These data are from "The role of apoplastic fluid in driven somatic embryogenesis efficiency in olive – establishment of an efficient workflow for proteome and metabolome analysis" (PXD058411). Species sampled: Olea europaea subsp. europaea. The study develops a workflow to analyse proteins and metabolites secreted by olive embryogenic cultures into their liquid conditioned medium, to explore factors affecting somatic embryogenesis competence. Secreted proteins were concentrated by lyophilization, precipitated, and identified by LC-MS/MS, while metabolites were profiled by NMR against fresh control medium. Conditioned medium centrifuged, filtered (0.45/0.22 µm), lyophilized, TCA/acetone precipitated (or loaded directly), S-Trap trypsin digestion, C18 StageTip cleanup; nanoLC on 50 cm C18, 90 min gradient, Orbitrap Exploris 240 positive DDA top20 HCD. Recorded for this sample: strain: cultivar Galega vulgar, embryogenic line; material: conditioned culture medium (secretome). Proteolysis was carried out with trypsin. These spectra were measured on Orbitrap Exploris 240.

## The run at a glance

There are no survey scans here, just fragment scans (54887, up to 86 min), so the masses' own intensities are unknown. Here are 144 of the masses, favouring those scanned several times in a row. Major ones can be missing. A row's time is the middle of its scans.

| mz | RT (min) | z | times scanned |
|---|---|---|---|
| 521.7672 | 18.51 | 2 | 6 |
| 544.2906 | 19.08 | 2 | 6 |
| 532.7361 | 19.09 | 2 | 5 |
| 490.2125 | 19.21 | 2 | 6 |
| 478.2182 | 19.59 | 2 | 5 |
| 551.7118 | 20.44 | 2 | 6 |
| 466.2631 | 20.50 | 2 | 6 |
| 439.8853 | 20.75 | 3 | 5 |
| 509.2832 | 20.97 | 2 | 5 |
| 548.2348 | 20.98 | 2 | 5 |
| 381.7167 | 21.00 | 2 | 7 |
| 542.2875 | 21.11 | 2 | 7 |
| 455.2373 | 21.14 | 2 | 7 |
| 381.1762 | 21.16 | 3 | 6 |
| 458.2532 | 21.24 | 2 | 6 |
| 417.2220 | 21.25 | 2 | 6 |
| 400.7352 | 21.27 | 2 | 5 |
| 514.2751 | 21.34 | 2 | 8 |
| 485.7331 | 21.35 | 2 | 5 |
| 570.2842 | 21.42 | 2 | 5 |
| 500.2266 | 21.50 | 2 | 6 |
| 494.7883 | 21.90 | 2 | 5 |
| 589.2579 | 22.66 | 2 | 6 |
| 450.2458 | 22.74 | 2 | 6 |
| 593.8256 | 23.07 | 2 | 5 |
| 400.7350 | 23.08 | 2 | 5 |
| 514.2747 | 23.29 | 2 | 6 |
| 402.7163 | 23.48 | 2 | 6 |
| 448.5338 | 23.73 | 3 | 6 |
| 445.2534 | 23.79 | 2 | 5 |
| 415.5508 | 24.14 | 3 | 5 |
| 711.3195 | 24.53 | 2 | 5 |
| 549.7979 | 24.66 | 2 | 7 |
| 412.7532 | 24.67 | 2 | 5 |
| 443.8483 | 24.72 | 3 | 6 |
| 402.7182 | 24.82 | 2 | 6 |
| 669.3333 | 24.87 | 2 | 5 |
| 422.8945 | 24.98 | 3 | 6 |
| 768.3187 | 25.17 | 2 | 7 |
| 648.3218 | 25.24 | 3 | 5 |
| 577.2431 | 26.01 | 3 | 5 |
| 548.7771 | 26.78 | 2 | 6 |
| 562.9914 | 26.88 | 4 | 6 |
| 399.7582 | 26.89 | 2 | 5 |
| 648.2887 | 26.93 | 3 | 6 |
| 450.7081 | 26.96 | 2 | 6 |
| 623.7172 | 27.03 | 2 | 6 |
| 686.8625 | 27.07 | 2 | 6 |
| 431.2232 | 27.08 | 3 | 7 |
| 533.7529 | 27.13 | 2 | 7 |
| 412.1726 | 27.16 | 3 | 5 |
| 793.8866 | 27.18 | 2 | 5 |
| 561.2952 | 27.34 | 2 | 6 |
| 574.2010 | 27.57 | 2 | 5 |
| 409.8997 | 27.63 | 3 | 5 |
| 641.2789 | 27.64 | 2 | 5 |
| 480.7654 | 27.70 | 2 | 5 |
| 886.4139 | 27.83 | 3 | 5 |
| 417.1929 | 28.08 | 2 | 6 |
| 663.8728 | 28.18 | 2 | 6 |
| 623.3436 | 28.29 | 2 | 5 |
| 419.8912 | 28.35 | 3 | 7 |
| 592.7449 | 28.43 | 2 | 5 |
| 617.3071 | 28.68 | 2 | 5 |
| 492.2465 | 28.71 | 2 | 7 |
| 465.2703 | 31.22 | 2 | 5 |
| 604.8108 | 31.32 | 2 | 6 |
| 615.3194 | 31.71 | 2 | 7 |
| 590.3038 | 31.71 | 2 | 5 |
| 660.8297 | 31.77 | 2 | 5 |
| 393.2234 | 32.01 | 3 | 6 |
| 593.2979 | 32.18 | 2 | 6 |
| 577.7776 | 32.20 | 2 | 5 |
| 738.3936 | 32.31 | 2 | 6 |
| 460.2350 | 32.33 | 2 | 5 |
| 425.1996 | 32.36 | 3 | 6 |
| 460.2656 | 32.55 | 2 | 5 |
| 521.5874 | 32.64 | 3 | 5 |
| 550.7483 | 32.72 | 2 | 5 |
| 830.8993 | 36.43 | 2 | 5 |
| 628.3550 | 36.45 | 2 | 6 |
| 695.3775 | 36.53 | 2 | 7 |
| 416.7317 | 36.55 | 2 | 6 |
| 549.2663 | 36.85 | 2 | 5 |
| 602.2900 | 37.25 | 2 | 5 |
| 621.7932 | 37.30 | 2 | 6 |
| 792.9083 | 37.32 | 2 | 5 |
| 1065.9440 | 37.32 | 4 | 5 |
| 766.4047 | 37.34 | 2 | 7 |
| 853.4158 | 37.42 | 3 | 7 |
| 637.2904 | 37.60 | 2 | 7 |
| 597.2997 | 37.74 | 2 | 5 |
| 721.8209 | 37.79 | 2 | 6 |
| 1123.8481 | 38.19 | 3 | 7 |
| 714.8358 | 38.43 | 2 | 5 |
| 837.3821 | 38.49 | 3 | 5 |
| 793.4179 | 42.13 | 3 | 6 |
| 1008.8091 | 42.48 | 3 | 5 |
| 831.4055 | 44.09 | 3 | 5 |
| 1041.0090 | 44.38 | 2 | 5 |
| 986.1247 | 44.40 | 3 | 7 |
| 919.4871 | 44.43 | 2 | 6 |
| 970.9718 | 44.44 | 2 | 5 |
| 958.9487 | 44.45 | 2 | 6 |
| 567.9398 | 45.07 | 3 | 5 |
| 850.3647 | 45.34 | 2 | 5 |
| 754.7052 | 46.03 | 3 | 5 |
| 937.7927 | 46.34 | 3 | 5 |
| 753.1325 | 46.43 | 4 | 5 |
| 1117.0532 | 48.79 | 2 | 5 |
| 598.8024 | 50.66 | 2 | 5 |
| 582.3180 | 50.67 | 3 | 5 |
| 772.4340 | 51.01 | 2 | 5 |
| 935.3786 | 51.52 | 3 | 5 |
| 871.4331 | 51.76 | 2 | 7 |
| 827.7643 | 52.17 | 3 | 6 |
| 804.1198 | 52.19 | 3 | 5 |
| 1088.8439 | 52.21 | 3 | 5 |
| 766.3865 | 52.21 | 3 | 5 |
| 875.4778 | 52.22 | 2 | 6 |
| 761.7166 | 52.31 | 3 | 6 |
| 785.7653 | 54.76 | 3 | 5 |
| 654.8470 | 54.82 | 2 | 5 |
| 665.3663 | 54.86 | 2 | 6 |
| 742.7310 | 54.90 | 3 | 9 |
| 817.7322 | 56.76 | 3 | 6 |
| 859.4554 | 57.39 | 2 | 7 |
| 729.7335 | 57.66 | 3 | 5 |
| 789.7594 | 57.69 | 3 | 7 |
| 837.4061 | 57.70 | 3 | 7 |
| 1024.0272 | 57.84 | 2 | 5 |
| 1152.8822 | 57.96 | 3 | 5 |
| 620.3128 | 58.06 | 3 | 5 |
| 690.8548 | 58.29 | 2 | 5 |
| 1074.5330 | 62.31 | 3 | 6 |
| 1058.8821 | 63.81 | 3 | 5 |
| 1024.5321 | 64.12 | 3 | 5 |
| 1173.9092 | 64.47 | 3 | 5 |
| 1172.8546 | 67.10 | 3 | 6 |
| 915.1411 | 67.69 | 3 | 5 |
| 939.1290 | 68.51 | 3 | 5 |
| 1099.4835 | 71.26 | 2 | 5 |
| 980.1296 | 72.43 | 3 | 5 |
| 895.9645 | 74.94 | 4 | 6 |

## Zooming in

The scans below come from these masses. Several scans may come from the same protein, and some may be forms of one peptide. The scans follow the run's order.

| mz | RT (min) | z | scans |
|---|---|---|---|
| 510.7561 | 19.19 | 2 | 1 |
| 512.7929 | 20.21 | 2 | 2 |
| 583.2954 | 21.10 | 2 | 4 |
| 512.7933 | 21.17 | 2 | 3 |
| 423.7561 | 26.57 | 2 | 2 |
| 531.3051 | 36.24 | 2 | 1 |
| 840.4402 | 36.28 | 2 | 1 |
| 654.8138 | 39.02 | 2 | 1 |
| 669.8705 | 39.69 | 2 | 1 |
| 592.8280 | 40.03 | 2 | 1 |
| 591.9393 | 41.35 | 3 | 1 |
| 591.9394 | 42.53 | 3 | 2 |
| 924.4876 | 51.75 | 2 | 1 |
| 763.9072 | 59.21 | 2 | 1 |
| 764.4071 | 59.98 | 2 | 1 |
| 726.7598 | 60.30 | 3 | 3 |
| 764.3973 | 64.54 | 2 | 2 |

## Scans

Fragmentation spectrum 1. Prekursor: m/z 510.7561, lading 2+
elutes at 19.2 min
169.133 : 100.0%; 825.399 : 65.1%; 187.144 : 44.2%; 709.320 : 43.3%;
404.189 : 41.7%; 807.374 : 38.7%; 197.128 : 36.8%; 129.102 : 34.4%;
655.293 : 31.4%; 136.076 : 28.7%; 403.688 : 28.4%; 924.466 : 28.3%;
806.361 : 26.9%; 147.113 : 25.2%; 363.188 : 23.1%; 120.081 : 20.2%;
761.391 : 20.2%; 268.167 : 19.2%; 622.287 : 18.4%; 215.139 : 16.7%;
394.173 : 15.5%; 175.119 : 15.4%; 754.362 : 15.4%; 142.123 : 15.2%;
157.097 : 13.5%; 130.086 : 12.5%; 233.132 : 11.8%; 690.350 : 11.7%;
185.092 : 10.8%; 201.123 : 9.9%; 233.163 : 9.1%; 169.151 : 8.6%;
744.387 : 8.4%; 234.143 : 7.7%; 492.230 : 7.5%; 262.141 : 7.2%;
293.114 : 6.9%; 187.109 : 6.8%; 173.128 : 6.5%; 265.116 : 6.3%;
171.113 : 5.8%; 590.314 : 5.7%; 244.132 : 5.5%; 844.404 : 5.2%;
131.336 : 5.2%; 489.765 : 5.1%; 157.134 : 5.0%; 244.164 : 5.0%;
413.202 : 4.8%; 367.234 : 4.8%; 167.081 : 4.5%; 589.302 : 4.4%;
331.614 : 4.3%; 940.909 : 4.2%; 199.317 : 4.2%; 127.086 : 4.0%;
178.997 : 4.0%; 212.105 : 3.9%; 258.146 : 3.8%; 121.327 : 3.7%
Best candidate: ITPSIDC(+57.02)SK
How sure: probable
Fragment ions:
y1-H2O 129.102
y1-NH3 130.086
y1 147.113
a2 187.144
b2-H2O 197.128
b2 215.139
y2 234.143
y3 394.173
y7(2+) 403.688
internal PSID 413.202
y5 622.287
y6 709.320
y7 806.361

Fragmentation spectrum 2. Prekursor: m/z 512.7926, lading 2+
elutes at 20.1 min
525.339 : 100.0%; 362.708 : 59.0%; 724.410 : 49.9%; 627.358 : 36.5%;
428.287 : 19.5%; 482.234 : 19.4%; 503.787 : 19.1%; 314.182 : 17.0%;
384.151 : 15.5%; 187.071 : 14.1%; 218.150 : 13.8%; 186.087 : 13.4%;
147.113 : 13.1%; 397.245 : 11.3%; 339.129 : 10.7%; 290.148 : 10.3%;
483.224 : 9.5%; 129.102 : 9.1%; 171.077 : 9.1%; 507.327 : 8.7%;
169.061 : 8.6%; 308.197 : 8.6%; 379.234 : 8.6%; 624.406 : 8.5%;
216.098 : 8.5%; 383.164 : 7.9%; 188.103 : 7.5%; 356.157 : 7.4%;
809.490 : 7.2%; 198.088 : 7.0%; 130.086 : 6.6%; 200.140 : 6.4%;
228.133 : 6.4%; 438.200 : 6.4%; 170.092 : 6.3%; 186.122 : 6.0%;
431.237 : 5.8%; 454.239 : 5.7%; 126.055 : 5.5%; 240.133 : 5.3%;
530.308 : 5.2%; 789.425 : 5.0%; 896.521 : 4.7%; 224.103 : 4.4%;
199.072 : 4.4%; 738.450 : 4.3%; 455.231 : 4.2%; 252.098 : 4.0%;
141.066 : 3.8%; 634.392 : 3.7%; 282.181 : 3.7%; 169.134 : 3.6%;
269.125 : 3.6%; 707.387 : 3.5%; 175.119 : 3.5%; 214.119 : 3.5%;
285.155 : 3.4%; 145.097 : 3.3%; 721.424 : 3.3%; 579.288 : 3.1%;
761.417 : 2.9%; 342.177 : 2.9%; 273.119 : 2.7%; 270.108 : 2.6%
Best candidate: QSANVPPLAK
How sure: secure
Fragment ions:
y1-H2O 129.102
y1-NH3 130.086
y1 147.113
internal AN 186.087
internal NV-CO 186.122
a2 188.103
b2-H2O 198.088
b2-NH3 199.072
y2-H2O 200.140
internal NV 214.119
b2 216.098
y2 218.150
b3-H2O 269.125
b3-NH3 270.108
internal SAN 273.119
internal PLA 282.181
internal ANV 285.155
internal PPL 308.197
internal PPLA 379.234
b4-H2O 383.164
b4-NH3 384.151
y4 428.287
b5-H2O 482.234
b5-NH3 483.224
p-H2O(2+) 503.787
y5 525.339
b6-H2O 579.288
y6 624.406
y7-NH3 721.424
y7 738.450
b8-H2O 789.425
y8 809.490
y9 896.521

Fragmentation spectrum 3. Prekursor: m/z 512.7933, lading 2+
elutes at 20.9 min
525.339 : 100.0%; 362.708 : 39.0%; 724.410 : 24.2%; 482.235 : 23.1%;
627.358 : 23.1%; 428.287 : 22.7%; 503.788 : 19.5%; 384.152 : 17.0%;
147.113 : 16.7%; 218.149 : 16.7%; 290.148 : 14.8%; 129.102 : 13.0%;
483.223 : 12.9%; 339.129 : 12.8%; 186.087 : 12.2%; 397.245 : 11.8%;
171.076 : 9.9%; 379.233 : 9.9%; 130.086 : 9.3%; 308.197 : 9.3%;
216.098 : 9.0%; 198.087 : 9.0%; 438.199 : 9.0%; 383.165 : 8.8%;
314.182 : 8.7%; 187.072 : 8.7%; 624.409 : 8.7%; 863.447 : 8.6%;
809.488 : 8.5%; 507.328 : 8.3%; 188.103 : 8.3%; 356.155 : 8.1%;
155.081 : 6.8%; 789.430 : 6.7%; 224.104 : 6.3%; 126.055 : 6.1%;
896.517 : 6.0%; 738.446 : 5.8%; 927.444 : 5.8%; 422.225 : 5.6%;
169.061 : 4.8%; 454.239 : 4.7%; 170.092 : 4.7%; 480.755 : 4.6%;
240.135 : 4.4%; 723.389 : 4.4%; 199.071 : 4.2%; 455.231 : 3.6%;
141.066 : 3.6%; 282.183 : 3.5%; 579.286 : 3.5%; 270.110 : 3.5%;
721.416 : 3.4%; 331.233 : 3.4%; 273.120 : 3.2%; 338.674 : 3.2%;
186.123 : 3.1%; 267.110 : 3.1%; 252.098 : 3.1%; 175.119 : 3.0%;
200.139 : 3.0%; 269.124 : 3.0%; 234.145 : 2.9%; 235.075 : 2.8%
Same precursor as scan 2. Recurring here: that scan's y1, y2, y4, y5, y6, y7, y8 and y9.
Best candidate: QSANVPPLAK
How sure: secure
Fragment ions:
y1-H2O 129.102
y1-NH3 130.086
y1 147.113
internal AN 186.087
a2 188.103
b2-H2O 198.087
b2-NH3 199.071
y2-H2O 200.139
b2 216.098
y2 218.149
b3-H2O 269.124
b3-NH3 270.110
internal SAN 273.120
internal PLA 282.183
internal PPL 308.197
y3 331.233
internal PPLA 379.233
b4-H2O 383.165
b4-NH3 384.152
y4 428.287
b5-H2O 482.235
b5-NH3 483.223
p-H2O(2+) 503.788
y5 525.339
b6-H2O 579.286
y6 624.409
y7-NH3 721.416
y7 738.446
b8-H2O 789.430
y8 809.488
y9 896.517

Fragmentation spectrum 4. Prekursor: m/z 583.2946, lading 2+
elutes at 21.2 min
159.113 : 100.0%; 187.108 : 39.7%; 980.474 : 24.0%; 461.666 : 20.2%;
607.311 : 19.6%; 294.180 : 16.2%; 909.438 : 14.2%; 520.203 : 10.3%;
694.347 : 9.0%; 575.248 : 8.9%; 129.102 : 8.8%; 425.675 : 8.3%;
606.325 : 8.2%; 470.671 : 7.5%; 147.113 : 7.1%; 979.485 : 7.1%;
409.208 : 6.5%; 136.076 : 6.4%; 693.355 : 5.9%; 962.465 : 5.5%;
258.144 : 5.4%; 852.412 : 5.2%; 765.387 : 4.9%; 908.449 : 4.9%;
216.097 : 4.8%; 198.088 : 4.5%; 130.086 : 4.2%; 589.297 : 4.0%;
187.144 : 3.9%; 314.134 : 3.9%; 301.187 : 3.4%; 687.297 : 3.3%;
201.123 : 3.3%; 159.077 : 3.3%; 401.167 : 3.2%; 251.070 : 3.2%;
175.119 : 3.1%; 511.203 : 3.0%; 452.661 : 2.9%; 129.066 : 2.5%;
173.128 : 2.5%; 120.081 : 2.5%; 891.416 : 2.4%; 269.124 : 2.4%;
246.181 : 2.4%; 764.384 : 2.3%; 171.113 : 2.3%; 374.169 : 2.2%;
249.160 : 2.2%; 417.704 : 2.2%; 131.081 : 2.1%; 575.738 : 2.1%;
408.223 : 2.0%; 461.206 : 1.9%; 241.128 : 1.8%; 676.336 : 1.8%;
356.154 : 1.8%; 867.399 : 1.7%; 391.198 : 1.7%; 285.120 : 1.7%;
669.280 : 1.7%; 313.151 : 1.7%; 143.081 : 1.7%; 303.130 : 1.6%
Best candidate: SVAGSASPTNFK
How sure: secure
Fragment ions:
imm. F 120.081
internal AG 129.066
y1-H2O 129.102
y1-NH3 130.086
internal SA-CO 131.081
y1 147.113
internal SA 159.077
a2 159.113
internal VA 171.113
b2 187.108
internal TN-H2O 198.088
internal TN 216.097
b3 258.144
y2 294.180
internal GSAS 303.130
internal PTN 313.151
y3-NH3 391.198
y3 408.223
y8-NH3(2+) 417.704
y5-NH3 589.297
y5 606.325
y6-NH3 676.336
y6 693.355
y7 764.384
y9-NH3 891.416
y9 908.449
y10-NH3 962.465
y10 979.485

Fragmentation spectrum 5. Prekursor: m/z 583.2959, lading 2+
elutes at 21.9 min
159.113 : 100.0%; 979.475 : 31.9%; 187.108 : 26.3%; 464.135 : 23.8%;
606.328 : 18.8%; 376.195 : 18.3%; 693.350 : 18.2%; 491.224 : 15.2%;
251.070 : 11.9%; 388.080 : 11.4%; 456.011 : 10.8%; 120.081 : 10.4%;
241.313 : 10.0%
The same precursor as scan 4. Recurring here: scan 4's b2, y5, y6 and y10.
Best candidate: SVAGSASPTNFK
How sure: probable
Fragment ions:
imm. F 120.081
a2 159.113
b2 187.108
y5 606.328
y6 693.350
y10 979.475

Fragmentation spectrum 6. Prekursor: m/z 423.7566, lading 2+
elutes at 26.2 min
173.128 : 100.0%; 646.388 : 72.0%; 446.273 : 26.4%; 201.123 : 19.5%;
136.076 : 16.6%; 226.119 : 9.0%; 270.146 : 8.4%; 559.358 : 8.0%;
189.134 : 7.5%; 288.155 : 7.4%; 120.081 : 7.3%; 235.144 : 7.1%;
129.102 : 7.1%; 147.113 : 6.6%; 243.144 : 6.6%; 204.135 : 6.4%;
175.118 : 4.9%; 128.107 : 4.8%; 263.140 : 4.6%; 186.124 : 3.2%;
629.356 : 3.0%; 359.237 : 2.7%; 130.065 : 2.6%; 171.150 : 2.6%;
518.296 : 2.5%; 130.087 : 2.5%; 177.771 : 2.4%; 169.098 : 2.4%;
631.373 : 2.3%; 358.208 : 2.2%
Best candidate: SLSLSIAR
How sure: uncertain
Next best: SLSLSLAR (uncertain)
The I/L forms fit the peaks equally well.
Fragment ions, assuming the first:
a2 173.128
y1 175.118
b2 201.123
b3-H2O 270.146
b3 288.155
y3 359.237
y4 446.273
y5 559.358
y6-NH3 629.356
y6 646.388

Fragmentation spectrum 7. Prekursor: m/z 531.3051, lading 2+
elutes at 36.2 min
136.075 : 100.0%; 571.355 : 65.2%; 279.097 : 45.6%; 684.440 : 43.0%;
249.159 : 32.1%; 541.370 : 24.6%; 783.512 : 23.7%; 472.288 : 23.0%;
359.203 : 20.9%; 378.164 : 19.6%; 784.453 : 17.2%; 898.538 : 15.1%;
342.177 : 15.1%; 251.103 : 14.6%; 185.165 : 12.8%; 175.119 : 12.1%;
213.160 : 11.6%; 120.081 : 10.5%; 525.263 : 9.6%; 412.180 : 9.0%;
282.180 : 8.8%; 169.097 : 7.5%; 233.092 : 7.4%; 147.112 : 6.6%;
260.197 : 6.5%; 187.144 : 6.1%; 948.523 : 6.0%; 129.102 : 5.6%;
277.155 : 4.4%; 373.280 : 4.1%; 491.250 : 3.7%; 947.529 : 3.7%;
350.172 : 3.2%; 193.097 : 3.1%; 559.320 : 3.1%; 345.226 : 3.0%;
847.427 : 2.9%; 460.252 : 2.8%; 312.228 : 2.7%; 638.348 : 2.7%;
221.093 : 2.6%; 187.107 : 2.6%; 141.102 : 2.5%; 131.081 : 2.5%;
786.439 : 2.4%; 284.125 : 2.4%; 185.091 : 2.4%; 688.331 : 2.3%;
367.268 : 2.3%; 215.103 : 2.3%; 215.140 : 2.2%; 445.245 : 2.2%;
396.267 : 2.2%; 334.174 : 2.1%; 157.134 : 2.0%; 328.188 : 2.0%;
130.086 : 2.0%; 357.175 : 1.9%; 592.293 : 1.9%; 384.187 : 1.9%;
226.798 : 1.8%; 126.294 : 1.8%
Best candidate: YDVIVIPSR
How sure: secure
Fragment ions:
imm. Y 136.075
y1 175.119
internal PS 185.091
internal VI-CO 185.165
internal DV-CO 187.107
internal VI 213.160
internal DV 215.103
a2 251.103
b2 279.097
internal VIV 312.228
internal DVI 328.188
y3-NH3 342.177
a3 350.172
y3 359.203
b3 378.164
y4 472.288
b4 491.250
y5 571.355
y6 684.440
y7 783.512
y8 898.538

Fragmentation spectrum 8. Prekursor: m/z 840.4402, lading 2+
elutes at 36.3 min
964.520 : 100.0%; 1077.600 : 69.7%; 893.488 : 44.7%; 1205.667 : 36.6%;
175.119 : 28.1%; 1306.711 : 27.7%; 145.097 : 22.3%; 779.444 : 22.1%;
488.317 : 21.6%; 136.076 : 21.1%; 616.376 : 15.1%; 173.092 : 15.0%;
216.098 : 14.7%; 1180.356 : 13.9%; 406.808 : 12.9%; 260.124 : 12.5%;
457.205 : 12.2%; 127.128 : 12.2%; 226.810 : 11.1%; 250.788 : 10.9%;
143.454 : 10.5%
Best candidate: TASNTQLANYQSLIR
How sure: secure
Fragment ions:
imm. Y 136.076
a2 145.097
b2 173.092
y1 175.119
internal NT 216.098
b3 260.124
b5-H2O 457.205
y4 488.317
y5 616.376
y6 779.444
y7 893.488
y8 964.520
y9 1077.600
y10 1205.667
y11 1306.711

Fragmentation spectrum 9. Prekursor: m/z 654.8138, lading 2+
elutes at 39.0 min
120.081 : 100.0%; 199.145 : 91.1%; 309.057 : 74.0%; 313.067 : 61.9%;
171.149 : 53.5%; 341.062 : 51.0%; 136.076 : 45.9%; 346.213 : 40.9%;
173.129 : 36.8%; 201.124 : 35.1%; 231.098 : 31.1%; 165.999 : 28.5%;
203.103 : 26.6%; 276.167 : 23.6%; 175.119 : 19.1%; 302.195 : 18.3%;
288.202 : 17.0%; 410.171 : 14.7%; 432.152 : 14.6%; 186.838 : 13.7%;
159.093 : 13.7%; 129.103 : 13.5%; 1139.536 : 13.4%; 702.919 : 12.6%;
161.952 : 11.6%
Best candidate: no confident match

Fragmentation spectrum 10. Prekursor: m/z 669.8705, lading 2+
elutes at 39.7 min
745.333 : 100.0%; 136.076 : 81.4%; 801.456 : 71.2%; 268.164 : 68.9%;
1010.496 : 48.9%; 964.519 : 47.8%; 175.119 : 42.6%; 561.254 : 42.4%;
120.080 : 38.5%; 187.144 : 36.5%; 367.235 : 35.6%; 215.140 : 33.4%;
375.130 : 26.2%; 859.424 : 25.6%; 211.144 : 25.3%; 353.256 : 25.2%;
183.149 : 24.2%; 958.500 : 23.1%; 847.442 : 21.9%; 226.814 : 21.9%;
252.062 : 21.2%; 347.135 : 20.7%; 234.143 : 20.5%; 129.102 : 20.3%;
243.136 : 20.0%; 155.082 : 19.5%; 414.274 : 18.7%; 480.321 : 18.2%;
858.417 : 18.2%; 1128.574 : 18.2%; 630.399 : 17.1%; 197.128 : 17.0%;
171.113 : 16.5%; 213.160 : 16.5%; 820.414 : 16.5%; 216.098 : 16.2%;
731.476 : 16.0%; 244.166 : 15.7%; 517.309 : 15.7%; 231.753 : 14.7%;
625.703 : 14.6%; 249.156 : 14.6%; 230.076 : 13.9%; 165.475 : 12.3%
Best candidate: LPGIVIPSPDDSK isolated at M+1
How sure: secure
Fragment ions:
y1-H2O 129.102
a2 183.149
b2 211.144
y2 234.143
b3 268.164
internal PGIV 367.235
b5 480.321
y5 561.254
y7 745.333
y8 858.417
y8 M+1 859.424

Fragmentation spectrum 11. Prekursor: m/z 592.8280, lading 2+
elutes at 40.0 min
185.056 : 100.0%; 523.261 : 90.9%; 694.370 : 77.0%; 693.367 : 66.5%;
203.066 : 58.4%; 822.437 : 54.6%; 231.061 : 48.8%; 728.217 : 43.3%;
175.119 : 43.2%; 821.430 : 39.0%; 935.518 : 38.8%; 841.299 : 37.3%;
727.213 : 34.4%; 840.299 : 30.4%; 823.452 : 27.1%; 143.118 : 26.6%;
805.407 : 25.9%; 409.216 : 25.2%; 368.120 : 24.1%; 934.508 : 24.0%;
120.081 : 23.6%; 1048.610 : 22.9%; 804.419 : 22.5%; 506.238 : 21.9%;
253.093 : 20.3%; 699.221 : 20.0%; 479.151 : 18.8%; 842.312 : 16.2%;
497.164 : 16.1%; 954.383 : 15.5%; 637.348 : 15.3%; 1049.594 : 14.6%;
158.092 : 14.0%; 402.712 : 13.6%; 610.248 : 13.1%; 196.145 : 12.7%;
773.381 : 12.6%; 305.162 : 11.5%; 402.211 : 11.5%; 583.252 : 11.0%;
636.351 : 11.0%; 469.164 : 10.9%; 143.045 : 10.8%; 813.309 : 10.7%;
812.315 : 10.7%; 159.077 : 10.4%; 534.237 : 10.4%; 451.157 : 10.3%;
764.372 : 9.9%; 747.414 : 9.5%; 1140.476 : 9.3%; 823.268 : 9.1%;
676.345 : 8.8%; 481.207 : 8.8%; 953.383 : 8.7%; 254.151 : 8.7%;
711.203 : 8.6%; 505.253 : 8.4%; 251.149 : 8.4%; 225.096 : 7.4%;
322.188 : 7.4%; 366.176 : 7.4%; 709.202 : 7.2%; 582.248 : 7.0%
Best candidate: HLLQGINSFR
How sure: secure
Fragment ions:
imm. F 120.081
y1-NH3 158.092
y1 175.119
b2 251.149
y2-NH3 305.162
y2 322.188
y7-H2O(2+) 402.211
y3 409.216
y4-H2O 505.253
y4-NH3 506.238
y4 523.261
y5 636.351
y6-NH3 676.345
y6 693.367
y7 821.430
y8 934.508

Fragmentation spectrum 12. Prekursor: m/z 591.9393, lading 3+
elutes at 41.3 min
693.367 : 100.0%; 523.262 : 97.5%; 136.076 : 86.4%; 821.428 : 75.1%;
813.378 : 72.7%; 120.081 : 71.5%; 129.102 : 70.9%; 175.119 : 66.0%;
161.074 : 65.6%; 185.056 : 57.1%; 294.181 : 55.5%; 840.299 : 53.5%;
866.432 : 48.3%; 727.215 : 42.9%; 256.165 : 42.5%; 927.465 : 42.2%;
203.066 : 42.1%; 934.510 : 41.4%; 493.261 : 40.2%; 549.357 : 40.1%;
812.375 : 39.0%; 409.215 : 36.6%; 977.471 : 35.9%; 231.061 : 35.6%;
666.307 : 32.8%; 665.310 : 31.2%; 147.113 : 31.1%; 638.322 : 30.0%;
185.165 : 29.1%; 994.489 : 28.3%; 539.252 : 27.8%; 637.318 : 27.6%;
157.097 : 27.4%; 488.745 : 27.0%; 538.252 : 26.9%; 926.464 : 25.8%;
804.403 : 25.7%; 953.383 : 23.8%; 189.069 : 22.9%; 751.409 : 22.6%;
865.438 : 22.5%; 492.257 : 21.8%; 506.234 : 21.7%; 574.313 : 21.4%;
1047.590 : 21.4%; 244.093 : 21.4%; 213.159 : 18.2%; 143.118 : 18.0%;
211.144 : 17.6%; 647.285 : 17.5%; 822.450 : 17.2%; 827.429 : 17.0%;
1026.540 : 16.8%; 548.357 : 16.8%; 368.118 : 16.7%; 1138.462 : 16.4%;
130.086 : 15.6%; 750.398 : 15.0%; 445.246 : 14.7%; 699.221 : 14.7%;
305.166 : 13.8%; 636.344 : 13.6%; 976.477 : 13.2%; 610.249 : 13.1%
Relative to scan 11, the neutral mass is about 589.15 Da heavier. The peaks in common include scan 11's y1, y3, y4, y5, y6, y7 and y8. Shifted by that mass: that scan's b2 to 840.299 (b7 here).
Best candidate: DDEDDHLLQGINSFR
How sure: secure
Fragment ions:
imm. F 120.081
y1 175.119
a2 203.066
b2 231.061
internal DDH 368.118
y3 409.215
y4-NH3 506.234
y4 523.262
y5 636.344
y6 693.367
a6 699.221
b6 727.215
y7-NH3 804.403
y7 821.428
b7 840.299
y8 934.510
b8 953.383
y9 1047.590
b10 1138.462

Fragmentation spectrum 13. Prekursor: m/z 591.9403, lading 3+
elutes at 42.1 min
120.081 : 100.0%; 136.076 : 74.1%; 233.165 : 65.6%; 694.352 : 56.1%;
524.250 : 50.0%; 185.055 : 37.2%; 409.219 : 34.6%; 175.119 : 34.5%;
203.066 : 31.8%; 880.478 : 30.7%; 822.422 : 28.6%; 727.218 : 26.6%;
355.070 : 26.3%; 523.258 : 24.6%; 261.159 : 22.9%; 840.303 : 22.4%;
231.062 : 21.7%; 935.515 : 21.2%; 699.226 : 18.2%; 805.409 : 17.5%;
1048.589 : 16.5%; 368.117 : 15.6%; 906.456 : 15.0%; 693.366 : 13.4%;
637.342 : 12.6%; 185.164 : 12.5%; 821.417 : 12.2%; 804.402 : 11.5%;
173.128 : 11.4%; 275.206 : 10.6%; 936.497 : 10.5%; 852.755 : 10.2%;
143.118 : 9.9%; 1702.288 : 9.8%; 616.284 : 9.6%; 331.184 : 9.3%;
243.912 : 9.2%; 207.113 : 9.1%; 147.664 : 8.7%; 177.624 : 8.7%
The same precursor as scan 12. Shared peaks include scan 12's b2, b6, b7, y1, y3, y4, y6 and y7.
Best candidate: DDEDDHLLQGINSFR
How sure: secure
Fragment ions:
imm. F 120.081
y1 175.119
a2 203.066
b2 231.062
internal DDH 368.117
y3 409.219
y4 523.258
y6 693.366
a6 699.226
b6 727.218
y7-NH3 804.402
y7 821.417
b7 840.303

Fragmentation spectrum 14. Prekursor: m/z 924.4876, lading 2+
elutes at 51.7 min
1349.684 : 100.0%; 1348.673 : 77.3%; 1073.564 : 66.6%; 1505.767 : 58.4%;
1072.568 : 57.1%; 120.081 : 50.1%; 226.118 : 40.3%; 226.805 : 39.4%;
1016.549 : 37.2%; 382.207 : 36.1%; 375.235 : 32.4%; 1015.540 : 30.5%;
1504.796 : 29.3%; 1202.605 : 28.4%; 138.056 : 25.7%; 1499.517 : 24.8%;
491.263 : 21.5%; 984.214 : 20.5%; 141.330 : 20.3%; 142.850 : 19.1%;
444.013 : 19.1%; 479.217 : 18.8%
Best candidate: GSVVGVFEGPSEVIDLSR isolated at M+1
How sure: uncertain
Fragment ions:
imm. F 120.081
b3-H2O 226.118
y3 375.235
b5-H2O 382.207
y9 1015.540
y9 M+1 1016.549
y10 1072.568
y10 M+1 1073.564
y12 1348.673
y12 M+1 1349.684

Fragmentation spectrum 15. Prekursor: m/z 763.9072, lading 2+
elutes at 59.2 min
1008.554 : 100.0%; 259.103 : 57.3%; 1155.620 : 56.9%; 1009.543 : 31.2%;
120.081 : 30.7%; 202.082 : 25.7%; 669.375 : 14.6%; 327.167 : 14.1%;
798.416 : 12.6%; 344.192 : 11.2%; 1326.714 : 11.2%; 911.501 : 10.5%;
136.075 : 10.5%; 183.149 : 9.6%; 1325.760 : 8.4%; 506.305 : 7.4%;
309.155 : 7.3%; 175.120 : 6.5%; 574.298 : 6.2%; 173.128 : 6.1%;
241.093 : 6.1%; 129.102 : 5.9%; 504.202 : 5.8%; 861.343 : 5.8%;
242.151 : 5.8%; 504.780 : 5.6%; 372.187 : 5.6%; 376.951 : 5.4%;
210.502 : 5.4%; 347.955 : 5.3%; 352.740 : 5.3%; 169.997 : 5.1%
Best candidate: SNGIFPIEYALFR
How sure: secure
Fragment ions:
imm. F 120.081
imm. Y 136.075
y1 175.120
b2 202.082
b3-H2O 241.093
b3 259.103
a4 344.192
b4 372.187
y8(2+) 504.780
y4 506.305
y5 669.375
y6 798.416
y7 911.501
y8 1008.554
y9 1155.620

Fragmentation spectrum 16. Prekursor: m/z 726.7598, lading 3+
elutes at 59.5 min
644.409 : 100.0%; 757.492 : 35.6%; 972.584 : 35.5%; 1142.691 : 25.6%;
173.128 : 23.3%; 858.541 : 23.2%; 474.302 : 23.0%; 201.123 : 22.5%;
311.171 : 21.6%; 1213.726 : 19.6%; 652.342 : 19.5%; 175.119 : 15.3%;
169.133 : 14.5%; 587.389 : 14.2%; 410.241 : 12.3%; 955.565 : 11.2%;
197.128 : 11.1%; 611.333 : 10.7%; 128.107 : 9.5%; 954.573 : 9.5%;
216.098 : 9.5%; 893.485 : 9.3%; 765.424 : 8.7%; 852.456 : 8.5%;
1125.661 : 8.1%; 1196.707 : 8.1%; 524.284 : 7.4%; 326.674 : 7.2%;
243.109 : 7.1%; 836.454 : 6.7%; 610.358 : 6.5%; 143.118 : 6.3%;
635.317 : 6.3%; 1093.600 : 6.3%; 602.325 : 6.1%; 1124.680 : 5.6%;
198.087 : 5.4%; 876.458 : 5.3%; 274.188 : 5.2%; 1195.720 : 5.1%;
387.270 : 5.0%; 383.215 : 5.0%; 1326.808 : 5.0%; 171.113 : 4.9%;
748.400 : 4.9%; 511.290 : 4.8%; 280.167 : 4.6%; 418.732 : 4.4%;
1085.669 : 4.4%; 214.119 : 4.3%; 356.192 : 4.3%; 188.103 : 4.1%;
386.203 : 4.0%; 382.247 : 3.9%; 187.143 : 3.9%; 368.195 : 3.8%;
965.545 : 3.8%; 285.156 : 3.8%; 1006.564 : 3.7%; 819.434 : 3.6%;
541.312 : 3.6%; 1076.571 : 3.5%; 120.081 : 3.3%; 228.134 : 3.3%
Best candidate: VTPVNVNQLAGLNTLGISLVR
How sure: favoured
Fragment ions:
internal GL-CO 143.118
internal PV-CO 169.133
internal GL 171.113
a2 173.128
y1 175.119
internal NT-CO 188.103
internal PV 197.128
internal NT-H2O 198.087
b2 201.123
internal VN 214.119
internal NT 216.098
internal LN 228.134
internal NQ 243.109
y2 274.188
b3-H2O 280.167
internal GLN 285.156
internal PVN 311.171
internal NQL 356.192
internal GLNT 386.203
y3 387.270
internal PVNV 410.241
y4 474.302
b5 511.290
internal PVNVN 524.284
y5 587.389
b6 610.358
y6 644.409
internal PVNVNQ 652.342
y7 757.492
b8 852.456
y8 858.541
y9-H2O 954.573
y9-NH3 955.565
b9 965.545
y9 972.584
b11-NH3 1076.571
y10 1085.669
b11 1093.600
y11-H2O 1124.680
y11-NH3 1125.661
y11 1142.691
y12-H2O 1195.720
y12-NH3 1196.707
y12 1213.726
y13 1326.808

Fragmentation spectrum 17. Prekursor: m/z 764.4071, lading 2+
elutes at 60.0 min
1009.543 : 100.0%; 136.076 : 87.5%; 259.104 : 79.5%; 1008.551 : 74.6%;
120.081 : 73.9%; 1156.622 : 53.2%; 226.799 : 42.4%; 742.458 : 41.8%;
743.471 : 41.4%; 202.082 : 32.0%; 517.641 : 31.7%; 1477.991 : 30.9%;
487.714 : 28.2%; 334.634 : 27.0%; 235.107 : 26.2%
Best candidate: SNGIFPIEYALFR isolated at M+1
How sure: favoured
Fragment ions:
imm. F 120.081
imm. Y 136.076
b2 202.082
internal YA 235.107
b3 259.104
y8 1008.551

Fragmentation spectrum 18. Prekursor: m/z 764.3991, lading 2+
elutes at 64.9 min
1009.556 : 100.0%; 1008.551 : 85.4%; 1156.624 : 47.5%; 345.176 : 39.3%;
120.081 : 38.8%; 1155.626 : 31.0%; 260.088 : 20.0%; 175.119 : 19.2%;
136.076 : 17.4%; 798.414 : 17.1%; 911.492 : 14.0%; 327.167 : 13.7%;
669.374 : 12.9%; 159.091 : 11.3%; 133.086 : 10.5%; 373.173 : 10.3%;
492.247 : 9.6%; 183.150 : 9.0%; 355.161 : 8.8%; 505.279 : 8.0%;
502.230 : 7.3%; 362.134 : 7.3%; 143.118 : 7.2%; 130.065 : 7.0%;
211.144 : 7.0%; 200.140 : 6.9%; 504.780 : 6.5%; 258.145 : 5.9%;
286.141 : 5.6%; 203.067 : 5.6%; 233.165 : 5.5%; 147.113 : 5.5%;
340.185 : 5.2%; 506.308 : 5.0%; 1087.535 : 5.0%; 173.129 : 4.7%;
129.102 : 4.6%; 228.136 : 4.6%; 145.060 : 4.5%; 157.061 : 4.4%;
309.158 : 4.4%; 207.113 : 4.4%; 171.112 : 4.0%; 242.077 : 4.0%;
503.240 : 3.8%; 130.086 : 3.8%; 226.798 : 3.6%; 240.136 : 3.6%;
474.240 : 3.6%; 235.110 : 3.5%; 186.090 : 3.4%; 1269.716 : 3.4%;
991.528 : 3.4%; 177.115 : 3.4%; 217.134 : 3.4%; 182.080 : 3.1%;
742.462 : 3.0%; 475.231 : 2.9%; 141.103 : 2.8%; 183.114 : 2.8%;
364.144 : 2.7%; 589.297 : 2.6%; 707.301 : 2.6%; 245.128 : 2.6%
Relative to scan 15, this peptide measures about 0.98 Da heavier. The peaks in common include scan 15's y1, y4, y5, y6, y7, y8, y8(2+) and y9. Moved by the same mass: that scan's b2 to 203.067, b3 to 260.088, b4 to 373.173.
Best candidate: SN(+0.98)GIFPIEYALFR
How sure: secure
Fragment ions:
imm. F 120.081
imm. Y 136.076
internal GI-CO 143.118
internal GI 171.112
y1 175.119
internal PI-CO 183.150
b2 203.067
internal YA-CO 207.113
internal PI 211.144
internal FP-CO 217.134
internal YA 235.110
b3-H2O 242.077
internal FP 245.128
b3 260.088
internal N(+0.98)GI 286.141
internal PIE 340.185
a4 345.176
b4-H2O 355.161
b4 373.173
b5-H2O 502.230
y8(2+) 504.780
y8(2+) M+1 505.279
y4 506.308
y5 669.374
y6 798.414
y7 911.492
y8-NH3 991.528
y8 1008.551
y8 M+1 1009.556
y9 1155.626

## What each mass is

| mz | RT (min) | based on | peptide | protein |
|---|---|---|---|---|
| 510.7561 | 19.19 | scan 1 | ITPSIDC(+57.02)SK | Non-specific lipid-transfer protein (A0A8S0U811) |
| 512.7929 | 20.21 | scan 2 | QSANVPPLAK | Uncharacterized GPI-anchored At3g06035-like (A0A8S0QJ93) |
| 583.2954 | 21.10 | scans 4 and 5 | SVAGSASPTNFK | Non-specific lipid-transfer protein (A0A8S0U811) |
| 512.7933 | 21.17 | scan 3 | QSANVPPLAK | Uncharacterized GPI-anchored At3g06035-like (A0A8S0QJ93) |
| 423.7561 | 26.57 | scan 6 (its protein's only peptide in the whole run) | SLSLSIAR (I or L uncertain) | ATPase ASNA1 homolog 2 (A0A8S0VEK6) (rests on one peptide) |
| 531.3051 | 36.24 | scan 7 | YDVIVIPSR | Pollen Ole e 1 allergen and extensin family protein (A0A8S0QMJ2) |
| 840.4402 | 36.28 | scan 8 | TASNTQLANYQSLIR | Uncharacterized GPI-anchored At3g06035-like (A0A8S0QJ93) |
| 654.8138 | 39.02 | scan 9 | unassigned | - |
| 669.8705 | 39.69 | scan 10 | LPGIVIPSPDDSK isolated at M+1 | Subtilisin-like protease (A0A8S0R0Y5) |
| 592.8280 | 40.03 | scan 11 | HLLQGINSFR | Uncharacterized GPI-anchored At3g06035-like (A0A8S0QJ93) |
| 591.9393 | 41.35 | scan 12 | DDEDDHLLQGINSFR | Uncharacterized GPI-anchored At3g06035-like (A0A8S0QJ93) |
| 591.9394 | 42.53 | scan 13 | DDEDDHLLQGINSFR | Uncharacterized GPI-anchored At3g06035-like (A0A8S0QJ93) |
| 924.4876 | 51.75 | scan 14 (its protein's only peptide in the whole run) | GSVVGVFEGPSEVIDLSR isolated at M+1 (uncertain) | Probable LRR receptor-like serine threonine-kinase At2g24230 (A0A8S0UAC9), if the peptide is right (rests on one peptide) |
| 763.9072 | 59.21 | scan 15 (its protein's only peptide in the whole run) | SNGIFPIEYALFR | Glucan endo-1,3-beta-glucosidase 4-like (A0A8S0S6V7) (rests on one peptide) |
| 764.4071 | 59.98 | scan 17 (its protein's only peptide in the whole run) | SNGIFPIEYALFR isolated at M+1 (uncertain) | Glucan endo-1,3-beta-glucosidase 4-like (A0A8S0S6V7), if the peptide is right (rests on one peptide) |
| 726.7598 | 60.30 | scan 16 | VTPVNVNQLAGLNTLGISLVR (uncertain) | - |
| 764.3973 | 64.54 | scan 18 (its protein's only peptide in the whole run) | SN(+0.98)GIFPIEYALFR | Glucan endo-1,3-beta-glucosidase 4-like (A0A8S0S6V7) (rests on one peptide) |

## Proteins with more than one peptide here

- Scans 1, 4 and 5: 2 peptides of Non-specific lipid-transfer protein (OLEA9_A021038, A0A8S0U811). These scans cover residues 80-91 and 108-116 of its 118 residues.
- Scans 2, 3, 8, 11, 12 and 13: 4 peptides of Uncharacterized GPI-anchored At3g06035-like (OLEA9_A107746, A0A8S0QJ93). These scans cover residues 28-52 and 76-90 of its 188 residues.